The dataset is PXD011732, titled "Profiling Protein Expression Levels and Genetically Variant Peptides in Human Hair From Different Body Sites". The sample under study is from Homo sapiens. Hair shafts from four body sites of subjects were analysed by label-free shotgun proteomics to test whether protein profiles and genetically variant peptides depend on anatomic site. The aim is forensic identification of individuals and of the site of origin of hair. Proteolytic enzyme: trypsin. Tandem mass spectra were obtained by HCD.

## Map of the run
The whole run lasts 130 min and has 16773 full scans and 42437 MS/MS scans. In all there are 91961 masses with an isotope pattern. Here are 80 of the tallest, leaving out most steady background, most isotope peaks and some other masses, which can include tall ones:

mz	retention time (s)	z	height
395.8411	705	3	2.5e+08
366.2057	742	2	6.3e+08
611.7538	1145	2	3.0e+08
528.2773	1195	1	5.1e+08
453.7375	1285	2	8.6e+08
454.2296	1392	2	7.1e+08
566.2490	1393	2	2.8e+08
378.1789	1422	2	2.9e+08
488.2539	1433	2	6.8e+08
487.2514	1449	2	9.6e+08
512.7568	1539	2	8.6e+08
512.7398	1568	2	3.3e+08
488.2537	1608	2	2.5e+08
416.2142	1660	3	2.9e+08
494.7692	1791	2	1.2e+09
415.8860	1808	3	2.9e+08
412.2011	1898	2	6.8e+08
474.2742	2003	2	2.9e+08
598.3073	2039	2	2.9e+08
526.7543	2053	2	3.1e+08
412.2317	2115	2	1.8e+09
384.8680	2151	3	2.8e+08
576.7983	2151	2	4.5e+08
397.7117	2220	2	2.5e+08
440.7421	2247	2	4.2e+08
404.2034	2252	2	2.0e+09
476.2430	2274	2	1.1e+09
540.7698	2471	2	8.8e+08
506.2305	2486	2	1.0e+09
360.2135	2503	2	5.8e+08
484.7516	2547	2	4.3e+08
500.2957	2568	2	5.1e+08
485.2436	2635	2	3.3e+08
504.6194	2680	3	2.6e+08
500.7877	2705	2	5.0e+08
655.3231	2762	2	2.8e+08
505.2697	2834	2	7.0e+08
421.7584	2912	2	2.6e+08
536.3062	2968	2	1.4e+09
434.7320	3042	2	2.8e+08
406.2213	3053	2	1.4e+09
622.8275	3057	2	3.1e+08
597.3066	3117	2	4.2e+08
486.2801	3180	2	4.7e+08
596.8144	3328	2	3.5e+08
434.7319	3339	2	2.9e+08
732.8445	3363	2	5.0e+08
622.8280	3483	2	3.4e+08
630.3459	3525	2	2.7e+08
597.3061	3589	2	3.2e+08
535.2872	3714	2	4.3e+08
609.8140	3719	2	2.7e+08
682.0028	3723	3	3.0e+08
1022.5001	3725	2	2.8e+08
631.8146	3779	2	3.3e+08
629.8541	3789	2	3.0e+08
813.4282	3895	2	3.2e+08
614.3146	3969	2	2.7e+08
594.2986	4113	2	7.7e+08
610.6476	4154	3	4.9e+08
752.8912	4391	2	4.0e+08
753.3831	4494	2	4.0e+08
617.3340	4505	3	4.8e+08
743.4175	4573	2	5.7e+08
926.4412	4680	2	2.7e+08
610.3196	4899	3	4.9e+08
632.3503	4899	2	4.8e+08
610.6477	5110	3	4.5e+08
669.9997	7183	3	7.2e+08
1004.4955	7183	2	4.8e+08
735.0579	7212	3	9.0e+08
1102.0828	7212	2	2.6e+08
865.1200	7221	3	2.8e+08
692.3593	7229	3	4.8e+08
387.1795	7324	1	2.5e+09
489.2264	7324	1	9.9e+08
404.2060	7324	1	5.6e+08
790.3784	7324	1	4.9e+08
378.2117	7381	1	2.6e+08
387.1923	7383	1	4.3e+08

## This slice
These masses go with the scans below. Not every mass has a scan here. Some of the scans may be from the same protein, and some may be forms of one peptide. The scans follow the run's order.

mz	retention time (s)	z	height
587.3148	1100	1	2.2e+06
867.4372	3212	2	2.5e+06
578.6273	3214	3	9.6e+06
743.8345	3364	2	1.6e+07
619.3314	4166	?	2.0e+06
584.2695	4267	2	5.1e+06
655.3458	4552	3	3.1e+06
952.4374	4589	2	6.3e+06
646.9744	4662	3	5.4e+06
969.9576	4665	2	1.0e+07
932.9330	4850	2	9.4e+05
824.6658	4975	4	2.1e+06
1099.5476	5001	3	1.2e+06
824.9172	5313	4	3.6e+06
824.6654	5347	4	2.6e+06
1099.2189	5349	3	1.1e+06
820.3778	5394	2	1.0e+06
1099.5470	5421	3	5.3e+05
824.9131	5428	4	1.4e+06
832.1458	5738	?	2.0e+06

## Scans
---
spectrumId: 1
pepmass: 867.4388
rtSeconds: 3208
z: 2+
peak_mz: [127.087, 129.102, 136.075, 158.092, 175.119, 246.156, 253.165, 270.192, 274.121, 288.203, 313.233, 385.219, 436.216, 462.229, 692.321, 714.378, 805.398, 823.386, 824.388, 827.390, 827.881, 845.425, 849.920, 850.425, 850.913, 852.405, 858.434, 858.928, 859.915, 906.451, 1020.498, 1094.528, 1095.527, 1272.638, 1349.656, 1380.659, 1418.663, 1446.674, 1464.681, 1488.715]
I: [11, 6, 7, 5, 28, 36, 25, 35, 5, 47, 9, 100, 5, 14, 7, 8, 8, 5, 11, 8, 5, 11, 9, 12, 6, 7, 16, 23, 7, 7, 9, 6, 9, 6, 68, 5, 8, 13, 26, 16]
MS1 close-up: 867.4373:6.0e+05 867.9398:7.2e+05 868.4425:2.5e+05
Possible sequences:
1) LRDSLENTLTESEAR (99%)
From: Keratin, type I cuticular Ha1 (KRT31, Q15323) (or a close relative)
Peak annotations: 158.092: y1-NH3 | 175.119: y1 | 246.156: y2 | 253.165: b2-NH3 | 270.192: b2 | 385.219: b3 | 462.229: y4 | 692.321: y6 | 714.378: b6 | 805.398: y7 | 858.434: p-H2O++ | 858.928: p-NH3++ | 906.451: y8 | 1020.498: y9 | 1272.638: b11 | 1349.656: y12 | 1446.674: y13-H2O | 1464.681: y13 | 1488.715: b13

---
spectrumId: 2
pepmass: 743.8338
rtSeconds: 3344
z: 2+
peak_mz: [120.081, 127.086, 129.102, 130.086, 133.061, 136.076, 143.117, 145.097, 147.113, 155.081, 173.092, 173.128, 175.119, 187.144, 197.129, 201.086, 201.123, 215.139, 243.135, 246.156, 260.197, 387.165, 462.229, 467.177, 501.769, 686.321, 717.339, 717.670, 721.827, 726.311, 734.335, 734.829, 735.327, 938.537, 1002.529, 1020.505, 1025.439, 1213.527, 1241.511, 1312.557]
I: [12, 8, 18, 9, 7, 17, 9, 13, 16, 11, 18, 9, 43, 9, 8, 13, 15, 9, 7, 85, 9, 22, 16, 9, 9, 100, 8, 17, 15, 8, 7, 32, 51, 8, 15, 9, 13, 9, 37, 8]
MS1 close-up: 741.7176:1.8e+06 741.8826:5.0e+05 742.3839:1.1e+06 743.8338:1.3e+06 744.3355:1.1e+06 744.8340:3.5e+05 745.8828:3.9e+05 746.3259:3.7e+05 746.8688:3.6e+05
Possible sequences: no reliable match

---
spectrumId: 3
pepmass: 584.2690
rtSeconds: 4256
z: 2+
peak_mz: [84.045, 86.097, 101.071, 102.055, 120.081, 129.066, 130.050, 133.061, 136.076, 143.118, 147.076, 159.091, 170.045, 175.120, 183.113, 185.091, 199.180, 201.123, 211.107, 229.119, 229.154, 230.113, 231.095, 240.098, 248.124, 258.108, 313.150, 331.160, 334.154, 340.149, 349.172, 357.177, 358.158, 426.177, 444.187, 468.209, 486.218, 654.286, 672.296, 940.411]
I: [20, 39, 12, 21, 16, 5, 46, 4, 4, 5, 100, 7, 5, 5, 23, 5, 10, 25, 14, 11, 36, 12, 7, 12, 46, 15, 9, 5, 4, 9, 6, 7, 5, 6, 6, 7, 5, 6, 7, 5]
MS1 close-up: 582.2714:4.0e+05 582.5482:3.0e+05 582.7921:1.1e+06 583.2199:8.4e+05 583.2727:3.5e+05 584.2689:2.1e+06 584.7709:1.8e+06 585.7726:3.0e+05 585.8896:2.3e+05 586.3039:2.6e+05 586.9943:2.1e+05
Possible sequences:
1) EVEQWFTTQ (99%)
From: Keratin, type I cuticular Ha1 (KRT31, Q15323) (or a close relative)
Peak annotations: 84.045: imm E-H2O | 101.071: imm Q | 102.055: a1 | 120.081: imm F | 129.066: y1-H2O | 130.050: y1-NH3 | 147.076: y1 | 159.091: imm W | 201.123: a2 | 211.107: b2-H2O | 229.119: b2 | 230.113: y2-H2O | 231.095: y2-NH3 | 240.098: internal EQ-H2O | 248.124: y2 | 258.108: internal EQ | 331.160: y3-H2O | 334.154: internal WF | 340.149: b3-H2O | 349.172: y3 | 357.177: internal VEQ | 358.158: b3 | 426.177: internal EQW-H2O | 444.187: internal EQW | 468.209: b4-H2O | 486.218: b4 | 654.286: b5-H2O | 672.296: b5

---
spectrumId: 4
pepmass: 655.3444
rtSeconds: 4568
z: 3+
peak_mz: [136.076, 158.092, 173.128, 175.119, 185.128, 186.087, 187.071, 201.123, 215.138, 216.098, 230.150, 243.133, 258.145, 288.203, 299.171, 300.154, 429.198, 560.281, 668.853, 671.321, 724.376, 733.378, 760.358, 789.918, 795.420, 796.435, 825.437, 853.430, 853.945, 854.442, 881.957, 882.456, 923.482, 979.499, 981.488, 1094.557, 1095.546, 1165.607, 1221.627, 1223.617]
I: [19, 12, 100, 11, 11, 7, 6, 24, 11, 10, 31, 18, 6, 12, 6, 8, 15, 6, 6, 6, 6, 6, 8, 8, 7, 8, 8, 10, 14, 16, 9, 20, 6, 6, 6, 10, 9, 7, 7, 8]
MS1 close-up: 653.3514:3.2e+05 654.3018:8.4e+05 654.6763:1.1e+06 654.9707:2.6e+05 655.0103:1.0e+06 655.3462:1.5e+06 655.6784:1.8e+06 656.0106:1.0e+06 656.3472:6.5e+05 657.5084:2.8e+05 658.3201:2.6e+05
Possible sequences:
1) TVNALEIELQAQHNLRD (99%)
From: Keratin, type I cuticular Ha1 (KRT31, Q15323) (or a close relative)
Peak annotations: 158.092: internal NA-CO | 173.128: a2 | 185.128: internal AL | 186.087: internal NA | 201.123: b2 | 215.138: internal LE-CO | 243.133: internal LE | 299.171: internal NAL | 668.853: y11++ | 724.376: b13++ | 733.378: y12++ | 789.918: y13++ | 825.437: y14++ | 853.430: y7 | 882.456: y15++ | 923.482: y16-NH3++ | 981.488: y8 | 1094.557: y9 | 1165.607: b11-NH3 | 1223.617: y10

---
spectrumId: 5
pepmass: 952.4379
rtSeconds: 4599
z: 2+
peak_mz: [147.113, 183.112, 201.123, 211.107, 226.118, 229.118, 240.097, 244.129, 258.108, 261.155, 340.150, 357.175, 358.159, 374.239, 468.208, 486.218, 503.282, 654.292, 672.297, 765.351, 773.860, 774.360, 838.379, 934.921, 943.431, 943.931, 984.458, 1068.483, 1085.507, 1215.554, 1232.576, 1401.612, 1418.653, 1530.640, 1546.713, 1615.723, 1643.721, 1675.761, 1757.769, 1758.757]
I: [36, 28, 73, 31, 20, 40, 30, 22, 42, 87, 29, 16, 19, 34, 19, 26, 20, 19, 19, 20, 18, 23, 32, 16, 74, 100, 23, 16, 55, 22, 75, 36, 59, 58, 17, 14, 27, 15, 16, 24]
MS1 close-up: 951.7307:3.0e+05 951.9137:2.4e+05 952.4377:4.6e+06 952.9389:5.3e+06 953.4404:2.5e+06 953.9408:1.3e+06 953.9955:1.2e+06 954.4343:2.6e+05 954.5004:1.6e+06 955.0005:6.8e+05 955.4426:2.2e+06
Possible sequences: not identified

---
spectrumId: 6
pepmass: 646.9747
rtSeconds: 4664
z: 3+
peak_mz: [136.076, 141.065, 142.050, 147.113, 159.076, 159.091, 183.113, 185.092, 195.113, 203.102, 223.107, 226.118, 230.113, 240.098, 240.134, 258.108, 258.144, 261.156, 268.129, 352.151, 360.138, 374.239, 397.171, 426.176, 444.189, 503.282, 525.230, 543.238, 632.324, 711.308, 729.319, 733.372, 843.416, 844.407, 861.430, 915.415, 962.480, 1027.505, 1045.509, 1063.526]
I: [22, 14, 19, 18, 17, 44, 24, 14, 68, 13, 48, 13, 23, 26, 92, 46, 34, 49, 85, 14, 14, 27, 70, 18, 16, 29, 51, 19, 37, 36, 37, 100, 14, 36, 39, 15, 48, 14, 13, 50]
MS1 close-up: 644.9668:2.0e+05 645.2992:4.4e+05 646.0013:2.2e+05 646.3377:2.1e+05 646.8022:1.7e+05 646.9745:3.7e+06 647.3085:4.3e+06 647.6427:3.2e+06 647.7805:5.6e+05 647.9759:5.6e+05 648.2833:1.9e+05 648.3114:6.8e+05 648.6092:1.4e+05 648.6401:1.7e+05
Possible sequences:
1) E(cam)VEQWFTTQTEELNK (45%)
2) (cam)-EVEQWFTTQTEELNK (20%)
Localization is not certain.
From: Keratin, type I cuticular Ha1 (KRT31, Q15323) (or a close relative), if the peptide is right
Peak annotations (first sequence): 147.113: y1 | 159.076: a1 | 159.091: imm W | 185.092: internal TT-H2O | 203.102: internal TT | 230.113: internal TQ | 240.098: internal EQ-H2O | 258.108: internal EQ | 258.144: a2 | 261.156: y2 | 268.129: b2-H2O | 360.138: internal TEE | 374.239: y3 | 397.171: b3-H2O | 426.176: internal EQW-H2O | 444.189: internal EQW | 503.282: y4 | 525.230: b4-H2O | 543.238: b4 | 632.324: y5 | 711.308: b5-H2O | 729.319: b5 | 733.372: y6 | 843.416: y7-H2O | 844.407: y7-NH3 | 861.430: y7 | 962.480: y8 | 1045.509: y9-H2O | 1063.526: y9

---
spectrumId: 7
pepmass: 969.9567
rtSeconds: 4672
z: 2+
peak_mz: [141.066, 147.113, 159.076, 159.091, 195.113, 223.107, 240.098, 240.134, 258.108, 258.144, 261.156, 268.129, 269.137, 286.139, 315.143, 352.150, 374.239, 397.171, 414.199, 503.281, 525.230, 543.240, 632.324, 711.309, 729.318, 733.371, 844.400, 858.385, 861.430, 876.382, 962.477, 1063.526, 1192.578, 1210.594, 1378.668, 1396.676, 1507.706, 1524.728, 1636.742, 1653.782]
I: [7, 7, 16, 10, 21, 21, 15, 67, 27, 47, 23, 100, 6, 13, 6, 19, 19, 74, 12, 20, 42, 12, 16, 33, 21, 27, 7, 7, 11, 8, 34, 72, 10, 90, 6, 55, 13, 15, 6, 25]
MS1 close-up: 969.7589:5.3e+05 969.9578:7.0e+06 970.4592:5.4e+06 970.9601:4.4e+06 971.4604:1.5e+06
Possible sequences:
1) E(cam)VEQWFTTQTEELNK (60%)
From: Keratin, type I cuticular Ha1 (KRT31, Q15323) (or a close relative), if the peptide is right
Peak annotations: 147.113: y1 | 159.076: a1 | 159.091: imm W | 240.098: internal EQ-H2O | 258.108: internal EQ | 258.144: a2 | 261.156: y2 | 268.129: b2-H2O | 286.139: b2 | 315.143: internal QW | 374.239: y3 | 397.171: b3-H2O | 503.281: y4 | 525.230: b4-H2O | 543.240: b4 | 632.324: y5 | 711.309: b5-H2O | 729.318: b5 | 733.371: y6 | 844.400: y7-NH3 | 861.430: y7 | 876.382: b6 | 962.477: y8 | 1063.526: y9 | 1192.578: y10-H2O | 1210.594: y10 | 1378.668: y11-H2O | 1396.676: y11 | 1507.706: y12-NH3 | 1524.728: y12 | 1636.742: y13-NH3 | 1653.782: y13

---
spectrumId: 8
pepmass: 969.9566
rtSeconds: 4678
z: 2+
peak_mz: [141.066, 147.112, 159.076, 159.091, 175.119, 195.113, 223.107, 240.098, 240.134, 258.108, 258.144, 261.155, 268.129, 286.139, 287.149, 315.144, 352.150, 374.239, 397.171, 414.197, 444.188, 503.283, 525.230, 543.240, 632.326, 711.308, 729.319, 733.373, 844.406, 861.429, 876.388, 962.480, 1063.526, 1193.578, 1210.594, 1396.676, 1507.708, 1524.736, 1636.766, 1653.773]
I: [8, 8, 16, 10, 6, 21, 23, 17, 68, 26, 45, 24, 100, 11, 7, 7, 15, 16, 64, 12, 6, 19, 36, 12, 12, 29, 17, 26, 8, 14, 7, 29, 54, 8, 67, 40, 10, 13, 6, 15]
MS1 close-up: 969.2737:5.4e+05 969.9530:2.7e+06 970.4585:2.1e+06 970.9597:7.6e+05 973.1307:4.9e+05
Possible sequences:
1) E(cam)VEQWFTTQTEELNK (60%)
From: Keratin, type I cuticular Ha1 (KRT31, Q15323) (or a close relative), if the peptide is right
Peak annotations: 147.112: y1 | 159.076: a1 | 159.091: imm W | 240.098: internal EQ-H2O | 258.108: internal EQ | 258.144: a2 | 261.155: y2 | 268.129: b2-H2O | 286.139: b2 | 287.149: internal QW-CO | 315.144: internal QW | 374.239: y3 | 397.171: b3-H2O | 444.188: internal EQW | 503.283: y4 | 525.230: b4-H2O | 543.240: b4 | 632.326: y5 | 711.308: b5-H2O | 729.319: b5 | 733.373: y6 | 844.406: y7-NH3 | 861.429: y7 | 876.388: b6 | 962.480: y8 | 1063.526: y9 | 1193.578: y10-NH3 | 1210.594: y10 | 1396.676: y11 | 1507.708: y12-NH3 | 1524.736: y12 | 1653.773: y13

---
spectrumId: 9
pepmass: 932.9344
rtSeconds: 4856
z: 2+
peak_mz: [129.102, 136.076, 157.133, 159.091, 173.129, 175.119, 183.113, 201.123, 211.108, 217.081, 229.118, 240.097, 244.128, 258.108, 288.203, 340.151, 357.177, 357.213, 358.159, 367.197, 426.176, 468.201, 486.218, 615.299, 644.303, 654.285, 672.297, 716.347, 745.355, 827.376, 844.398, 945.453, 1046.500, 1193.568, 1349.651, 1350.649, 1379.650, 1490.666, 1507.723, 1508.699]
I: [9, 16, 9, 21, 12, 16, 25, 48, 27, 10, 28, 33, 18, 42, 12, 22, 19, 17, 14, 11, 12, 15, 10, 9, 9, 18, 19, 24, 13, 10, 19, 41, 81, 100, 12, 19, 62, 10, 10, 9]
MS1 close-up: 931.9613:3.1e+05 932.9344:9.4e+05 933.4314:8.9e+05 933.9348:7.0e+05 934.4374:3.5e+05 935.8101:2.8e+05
Against scan 3, this peptide measures about 697.33 Da heavier. Recurring here: scan 3's b2, b3, b4 and b5. Moved by the same mass: that scan's y1 to 844.398 (y7 here), y2 to 945.453 (y8 here), y3 to 1046.500 (y9 here).
Possible sequences:
1) EVEQWFTTQTEELN(-nh3)K (75%)
From: Keratin, type I cuticular Ha1 (KRT31, Q15323) (or a close relative), if the peptide is right
Peak annotations: 129.102: y1-H2O | 159.091: imm W | 201.123: a2 | 211.108: b2-H2O | 229.118: b2 | 240.097: internal EQ-H2O | 244.128: y2 | 258.108: internal EQ | 340.151: b3-H2O | 357.177: internal VEQ | 357.213: y3 | 358.159: b3 | 486.218: b4 | 615.299: y5 | 644.303: a5 | 654.285: b5-H2O | 672.297: b5 | 716.347: y6 | 745.355: y12-H2O++ | 827.376: y7-NH3 | 844.398: y7 | 945.453: y8 | 1046.500: y9 | 1193.568: y10 | 1379.650: y11 | 1507.723: y12

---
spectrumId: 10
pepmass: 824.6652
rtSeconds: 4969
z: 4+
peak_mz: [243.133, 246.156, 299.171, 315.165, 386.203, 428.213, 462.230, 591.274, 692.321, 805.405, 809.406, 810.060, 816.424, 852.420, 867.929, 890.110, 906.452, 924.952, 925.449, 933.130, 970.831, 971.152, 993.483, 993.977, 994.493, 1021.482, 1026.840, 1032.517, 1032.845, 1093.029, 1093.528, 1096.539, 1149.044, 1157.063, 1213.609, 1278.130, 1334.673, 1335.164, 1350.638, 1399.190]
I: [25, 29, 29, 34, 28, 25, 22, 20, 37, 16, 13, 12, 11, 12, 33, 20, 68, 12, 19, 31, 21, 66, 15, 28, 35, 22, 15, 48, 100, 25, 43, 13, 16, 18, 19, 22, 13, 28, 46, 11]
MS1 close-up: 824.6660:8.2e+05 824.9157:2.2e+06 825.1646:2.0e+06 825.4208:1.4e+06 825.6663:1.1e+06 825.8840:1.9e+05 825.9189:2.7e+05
Compared with scan 1, the neutral mass is about 1561.77 Da heavier. Shared peaks include scan 1's y2, y4, y6, y7 and y8.
Possible sequences:
1) TVNALEIELQAQHNLRDSLEN(deam)TLTESEAR (98%)
From: Keratin, type I cuticular Ha1 (KRT31, Q15323) (or a close relative)
Peak annotations: 243.133: internal LE | 246.156: y2 | 299.171: internal NAL | 315.165: b3 | 386.203: b4 | 428.213: internal NALE | 462.230: y4 | 591.274: y5 | 692.321: y6 | 805.405: y7 | 809.406: y21+++ | 852.420: y22+++ | 867.929: y15++ | 890.110: y23+++ | 906.452: y8 | 924.952: y16++ | 925.449: y16++ M+1 | 933.130: y24+++ | 970.831: y25+++ | 993.483: y17++ | 993.977: y17++ M+1 | 994.493: y26+++ | 1021.482: y9 | 1032.517: y27+++ | 1032.845: y27+++ M+1 | 1093.029: y19++ | 1093.528: y19++ M+1 | 1157.063: y20++ | 1213.609: y21++ | 1278.130: y22++ | 1334.673: y23++ | 1335.164: y23++ M+1 | 1350.638: y12 | 1399.190: y24++

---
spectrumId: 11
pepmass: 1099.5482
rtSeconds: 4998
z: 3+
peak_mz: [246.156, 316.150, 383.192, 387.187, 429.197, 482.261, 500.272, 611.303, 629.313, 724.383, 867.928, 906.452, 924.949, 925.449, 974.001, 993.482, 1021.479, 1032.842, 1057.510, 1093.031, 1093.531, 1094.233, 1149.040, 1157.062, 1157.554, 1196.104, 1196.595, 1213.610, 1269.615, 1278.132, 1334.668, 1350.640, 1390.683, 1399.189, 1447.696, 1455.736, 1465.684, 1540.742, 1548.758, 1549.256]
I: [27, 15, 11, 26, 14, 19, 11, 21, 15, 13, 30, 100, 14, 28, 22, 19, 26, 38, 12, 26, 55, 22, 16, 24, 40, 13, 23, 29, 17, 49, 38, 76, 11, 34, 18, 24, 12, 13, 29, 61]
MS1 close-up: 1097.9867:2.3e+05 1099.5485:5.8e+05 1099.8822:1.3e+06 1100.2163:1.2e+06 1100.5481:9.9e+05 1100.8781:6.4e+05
Compared with scan 10, this peptide measures about 0.99 Da heavier. The peaks in common include that scan's y16++, y17++, y19++, y20++, y21++, y22++, y23++ and y24++. Shifted by that mass, divided by the ion's charge: scan 10's b3 to 316.150, b4 to 387.187, y27+++ to 1032.842.
Possible sequences:
1) TVN(deam)ALEIELQAQHNLRDSLEN(deam)TLTESEAR (98%)
From: Keratin, type I cuticular Ha1 (KRT31, Q15323) (or a close relative)
Peak annotations: 246.156: y2 | 316.150: b3 | 387.187: b4 | 429.197: internal N(deam)ALE | 482.261: b5-H2O | 500.272: b5 | 611.303: b6-H2O | 629.313: b6 | 724.383: b7-H2O | 867.928: y15++ | 906.452: y8 | 924.949: y16++ | 925.449: y16++ M+1 | 974.001: b17++ | 993.482: y17++ | 1021.479: y9 | 1032.842: y27+++ | 1057.510: y18++ | 1093.031: y19++ | 1093.531: p-H2O+++ | 1157.062: y20++ | 1157.554: y20++ M+1 | 1196.104: b21++ | 1213.610: y21++ | 1269.615: y22-NH3++ | 1278.132: y22++ | 1334.668: y23++ | 1350.640: y12 | 1390.683: y24-NH3++ | 1399.189: y24++ | 1455.736: y25++ | 1465.684: y13 | 1548.758: y27++ | 1549.256: y27++ M+1

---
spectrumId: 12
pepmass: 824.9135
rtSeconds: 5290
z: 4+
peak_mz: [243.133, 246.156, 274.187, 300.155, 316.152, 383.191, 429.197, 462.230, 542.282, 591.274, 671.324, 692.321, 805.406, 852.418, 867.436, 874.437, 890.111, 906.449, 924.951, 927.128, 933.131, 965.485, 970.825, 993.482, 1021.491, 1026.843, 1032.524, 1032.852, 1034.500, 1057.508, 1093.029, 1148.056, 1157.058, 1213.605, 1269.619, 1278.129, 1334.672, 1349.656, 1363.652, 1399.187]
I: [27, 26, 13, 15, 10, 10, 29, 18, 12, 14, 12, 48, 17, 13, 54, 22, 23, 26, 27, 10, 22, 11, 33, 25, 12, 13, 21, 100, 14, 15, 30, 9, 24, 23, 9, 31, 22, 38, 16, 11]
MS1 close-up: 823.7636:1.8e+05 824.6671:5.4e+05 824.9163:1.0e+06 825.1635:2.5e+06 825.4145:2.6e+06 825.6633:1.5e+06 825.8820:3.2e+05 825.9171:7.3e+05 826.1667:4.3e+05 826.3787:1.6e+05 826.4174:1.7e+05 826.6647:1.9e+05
Same neutral mass as scan 11, at another charge, but 5 min later. A modification may sit on another residue here, which would move the fragments between the two sites. Shared peaks include that scan's y18++, y19++, y20++, y21++, y22++, y23++, y24++ and y27+++.
Possible sequences:
1) TVN(deam)ALEIELQAQHN(deam)LRDSLENTLTESEAR (60%)
2) TVN(deam)ALEIELQAQHNLRDSLEN(deam)TLTESEAR (30%)
Localization is not certain.
From: Keratin, type I cuticular Ha1 (KRT31, Q15323) (or a close relative)
Peak annotations (first sequence): 243.133: internal LE | 246.156: y2 | 300.155: internal N(deam)AL | 316.152: b3 | 429.197: internal N(deam)ALE | 462.230: y4 | 591.274: y5 | 692.321: y6 | 805.406: y7 | 852.418: y22+++ | 867.436: y15++ | 890.111: y23+++ | 906.449: y8 | 924.951: y16++ | 933.131: y24+++ | 965.485: b17-H2O++ | 970.825: y25+++ | 993.482: y17++ | 1032.852: y27+++ | 1057.508: y18++ | 1093.029: y19++ | 1148.056: y20-H2O++ | 1157.058: y20++ | 1213.605: y21++ | 1269.619: y22-NH3++ | 1278.129: y22++ | 1334.672: y23++ | 1349.656: y12 | 1399.187: y24++

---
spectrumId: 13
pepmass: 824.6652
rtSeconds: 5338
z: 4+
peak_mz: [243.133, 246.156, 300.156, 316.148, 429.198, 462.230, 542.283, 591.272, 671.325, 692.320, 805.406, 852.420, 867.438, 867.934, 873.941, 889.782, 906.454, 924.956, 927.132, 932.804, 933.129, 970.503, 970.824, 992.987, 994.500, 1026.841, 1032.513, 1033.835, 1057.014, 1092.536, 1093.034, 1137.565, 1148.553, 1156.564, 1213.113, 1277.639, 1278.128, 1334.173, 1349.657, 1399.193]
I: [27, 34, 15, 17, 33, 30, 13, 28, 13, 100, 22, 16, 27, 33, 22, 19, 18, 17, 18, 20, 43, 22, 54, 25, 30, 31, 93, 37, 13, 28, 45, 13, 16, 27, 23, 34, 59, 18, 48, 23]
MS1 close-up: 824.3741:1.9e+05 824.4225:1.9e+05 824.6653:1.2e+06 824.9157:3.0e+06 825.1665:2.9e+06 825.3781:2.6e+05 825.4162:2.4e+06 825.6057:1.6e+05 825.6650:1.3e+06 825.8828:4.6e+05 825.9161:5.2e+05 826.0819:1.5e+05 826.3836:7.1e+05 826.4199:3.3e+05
Same precursor as scan 10, but 6 min later. A modification may sit on another residue here, which would move the fragments between the two sites. Recurring here: that scan's y2, y4, y5, y6, y7, y8 and y27+++.
Possible sequences:
1) TVN(deam)ALEIELQAQHNLRDSLENTLTESEAR (90%)
From: Keratin, type I cuticular Ha1 (KRT31, Q15323) (or a close relative)
Peak annotations: 243.133: internal LE | 246.156: y2 | 300.156: internal N(deam)AL | 316.148: b3 | 429.198: internal N(deam)ALE | 462.230: y4 | 591.272: y5 | 692.320: y6 | 805.406: y7 | 867.438: y15++ | 867.934: y15++ M+1 | 889.782: y23+++ | 906.454: y8 | 932.804: y24+++ | 970.503: y25+++ | 992.987: y17++ | 1032.513: y27+++ | 1057.014: y18++ | 1092.536: y19++ | 1093.034: y19++ M+1 | 1156.564: y20++ | 1213.113: y21++ | 1277.639: y22++ | 1334.173: y23++ | 1349.657: y12

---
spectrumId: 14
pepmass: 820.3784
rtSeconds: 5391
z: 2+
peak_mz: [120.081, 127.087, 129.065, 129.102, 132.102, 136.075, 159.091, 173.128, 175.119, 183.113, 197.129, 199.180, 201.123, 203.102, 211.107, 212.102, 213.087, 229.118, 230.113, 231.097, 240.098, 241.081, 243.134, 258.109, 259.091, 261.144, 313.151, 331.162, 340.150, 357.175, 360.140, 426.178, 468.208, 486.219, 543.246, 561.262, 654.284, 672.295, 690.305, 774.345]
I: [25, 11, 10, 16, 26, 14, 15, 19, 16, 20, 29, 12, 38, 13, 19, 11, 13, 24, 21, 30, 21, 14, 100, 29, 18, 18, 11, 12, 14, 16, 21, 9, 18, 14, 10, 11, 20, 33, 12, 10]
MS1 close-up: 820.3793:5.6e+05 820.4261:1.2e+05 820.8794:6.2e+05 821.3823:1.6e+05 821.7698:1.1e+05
Relative to scan 3, this peptide measures about 472.22 Da heavier. The peaks in common include that scan's b2, b4 and b5.
Possible sequences:
1) EVEQWFTTQTEEL (90%)
From: Keratin, type I cuticular Ha1 (KRT31, Q15323) (or a close relative)
Peak annotations: 120.081: imm F | 132.102: y1 | 159.091: imm W | 201.123: a2 | 203.102: internal TT | 211.107: b2-H2O | 212.102: internal TQ-H2O | 213.087: internal TE-H2O | 229.118: b2 | 230.113: internal TQ | 231.097: internal TE | 240.098: internal EQ-H2O | 241.081: internal EE-H2O | 243.134: y2-H2O | 258.109: internal EQ | 259.091: internal EE | 261.144: y2 | 313.151: internal TTQ-H2O | 331.162: internal TTQ | 340.150: b3-H2O | 357.175: internal VEQ | 360.140: internal TEE | 468.208: b4-H2O | 486.219: b4 | 654.284: b5-H2O | 672.295: b5

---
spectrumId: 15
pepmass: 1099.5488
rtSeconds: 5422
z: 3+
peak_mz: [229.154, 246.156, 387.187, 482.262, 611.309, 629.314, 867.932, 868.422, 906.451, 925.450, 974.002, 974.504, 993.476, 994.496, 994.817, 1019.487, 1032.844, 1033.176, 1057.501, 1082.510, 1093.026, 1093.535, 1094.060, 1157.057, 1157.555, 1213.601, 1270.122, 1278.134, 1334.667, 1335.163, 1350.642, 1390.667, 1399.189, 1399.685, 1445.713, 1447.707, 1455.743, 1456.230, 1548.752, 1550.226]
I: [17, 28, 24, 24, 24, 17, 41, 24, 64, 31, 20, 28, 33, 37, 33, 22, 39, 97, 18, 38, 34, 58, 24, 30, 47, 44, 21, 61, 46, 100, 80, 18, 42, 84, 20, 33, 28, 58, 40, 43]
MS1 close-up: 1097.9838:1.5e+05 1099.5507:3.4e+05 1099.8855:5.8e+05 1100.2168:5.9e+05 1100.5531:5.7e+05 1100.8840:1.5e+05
The same precursor as scan 11, but 7 min later. Recurring here: that scan's y20++, y21++, y22++, y23++, y24++, y25++, y27++ and y27+++.
Possible sequences:
1) TVN(deam)ALEIELQAQHNLRDSLEN(deam)TLTESEAR (95%)
From: Keratin, type I cuticular Ha1 (KRT31, Q15323) (or a close relative)
Peak annotations: 246.156: y2 | 387.187: b4 | 482.262: b5-H2O | 611.309: b6-H2O | 629.314: b6 | 867.932: y15++ | 906.451: y8 | 974.002: b17++ | 974.504: b17++ M+1 | 993.476: y17++ | 994.496: y26+++ | 1032.844: y27+++ | 1033.176: y27+++ M+1 | 1057.501: y18++ | 1093.026: y19++ | 1093.535: p-H2O+++ | 1157.057: y20++ | 1157.555: y20++ M+1 | 1213.601: y21++ | 1278.134: y22++ | 1334.667: y23++ | 1335.163: y23++ M+1 | 1350.642: y12 | 1390.667: y24-NH3++ | 1399.189: y24++ | 1399.685: y24++ M+1 | 1455.743: y25++ | 1548.752: y27++

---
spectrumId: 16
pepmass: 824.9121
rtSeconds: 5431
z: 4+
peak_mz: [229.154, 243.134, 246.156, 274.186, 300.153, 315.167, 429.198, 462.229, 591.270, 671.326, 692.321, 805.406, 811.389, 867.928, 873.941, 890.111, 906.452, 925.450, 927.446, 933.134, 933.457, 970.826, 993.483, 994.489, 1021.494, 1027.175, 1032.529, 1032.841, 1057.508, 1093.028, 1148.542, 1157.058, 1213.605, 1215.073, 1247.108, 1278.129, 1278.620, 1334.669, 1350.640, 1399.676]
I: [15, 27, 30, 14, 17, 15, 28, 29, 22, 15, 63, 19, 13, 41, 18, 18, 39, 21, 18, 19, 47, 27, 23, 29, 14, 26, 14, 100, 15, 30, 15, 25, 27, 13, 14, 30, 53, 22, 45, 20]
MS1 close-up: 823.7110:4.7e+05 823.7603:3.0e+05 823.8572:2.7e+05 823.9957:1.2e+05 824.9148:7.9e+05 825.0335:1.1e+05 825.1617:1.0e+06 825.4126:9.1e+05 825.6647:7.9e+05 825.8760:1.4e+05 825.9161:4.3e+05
Possible sequences:
1) TVN(deam)ALEIELQAQHNLRDSLEN(deam)TLTESEAR (20%)
2) TVNALEIELQAQHNLRDSLEN(deam)TLTESEAR at M+1 (10%)
3) TVNALEIELQ(deam)AQHNLRDSLEN(deam)TLTESEAR (5%)
From: Keratin, type I cuticular Ha1 (KRT31, Q15323) (or a close relative), if the peptide is right
Peak annotations (first sequence): 243.134: internal LE | 246.156: y2 | 300.153: internal N(deam)AL | 429.198: internal N(deam)ALE | 462.229: y4 | 591.270: y5 | 692.321: y6 | 805.406: y7 | 811.389: y14++ | 867.928: y15++ | 890.111: y23+++ | 906.452: y8 | 933.134: y24+++ | 970.826: y25+++ | 993.483: y17++ | 994.489: y26+++ | 1021.494: y9 | 1032.841: y27+++ | 1057.508: y18++ | 1093.028: y19++ | 1148.542: y20-NH3++ | 1157.058: y20++ | 1213.605: y21++ | 1278.129: y22++ | 1278.620: y22++ M+1 | 1334.669: y23++ | 1350.640: y12

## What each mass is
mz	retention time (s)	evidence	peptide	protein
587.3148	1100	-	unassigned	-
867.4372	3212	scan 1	LRDSLENTLTESEAR	KRT31 (or a close relative)
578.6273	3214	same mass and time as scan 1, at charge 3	LRDSLENTLTESEAR	KRT31 (or a close relative)
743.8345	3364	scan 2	unassigned	-
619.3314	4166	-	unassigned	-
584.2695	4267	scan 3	EVEQWFTTQ	KRT31 (or a close relative)
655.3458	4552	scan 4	TVNALEIELQAQHNLRD	KRT31 (or a close relative)
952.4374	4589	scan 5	unassigned	-
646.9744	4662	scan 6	E(cam)VEQWFTTQTEELNK (only a guess)	KRT31 (or a close relative), if the peptide is right
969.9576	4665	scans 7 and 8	E(cam)VEQWFTTQTEELNK (uncertain)	KRT31 (or a close relative), if the peptide is right
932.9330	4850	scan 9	EVEQWFTTQTEELN(-nh3)K (uncertain)	KRT31 (or a close relative), if the peptide is right
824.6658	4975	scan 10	TVNALEIELQAQHNLRDSLEN(deam)TLTESEAR	KRT31 (or a close relative)
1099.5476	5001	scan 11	TVN(deam)ALEIELQAQHNLRDSLEN(deam)TLTESEAR	KRT31 (or a close relative)
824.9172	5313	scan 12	TVN(deam)ALEIELQAQHN(deam)LRDSLENTLTESEAR (site uncertain)	KRT31 (or a close relative)
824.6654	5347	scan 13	TVN(deam)ALEIELQAQHNLRDSLENTLTESEAR	KRT31 (or a close relative)
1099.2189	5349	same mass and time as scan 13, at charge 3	TVN(deam)ALEIELQAQHNLRDSLENTLTESEAR	KRT31 (or a close relative)
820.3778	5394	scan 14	EVEQWFTTQTEEL	KRT31 (or a close relative)
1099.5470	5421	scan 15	TVN(deam)ALEIELQAQHNLRDSLEN(deam)TLTESEAR	KRT31 (or a close relative)
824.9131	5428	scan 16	TVN(deam)ALEIELQAQHNLRDSLEN(deam)TLTESEAR (only a guess)	KRT31 (or a close relative), if the peptide is right
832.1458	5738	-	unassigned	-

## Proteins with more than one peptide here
- Scans 1, 3, 4, 10, 11, 12, 13, 14 and 15: 5 peptides of Keratin, type I cuticular Ha1 (KRT31, Q15323). These scans cover residues 242-254 and 278-306 of its 416 residues. 3 of the peptides could also come from a close relative. Scans 6, 7, 8, 9 and 16 may belong here too.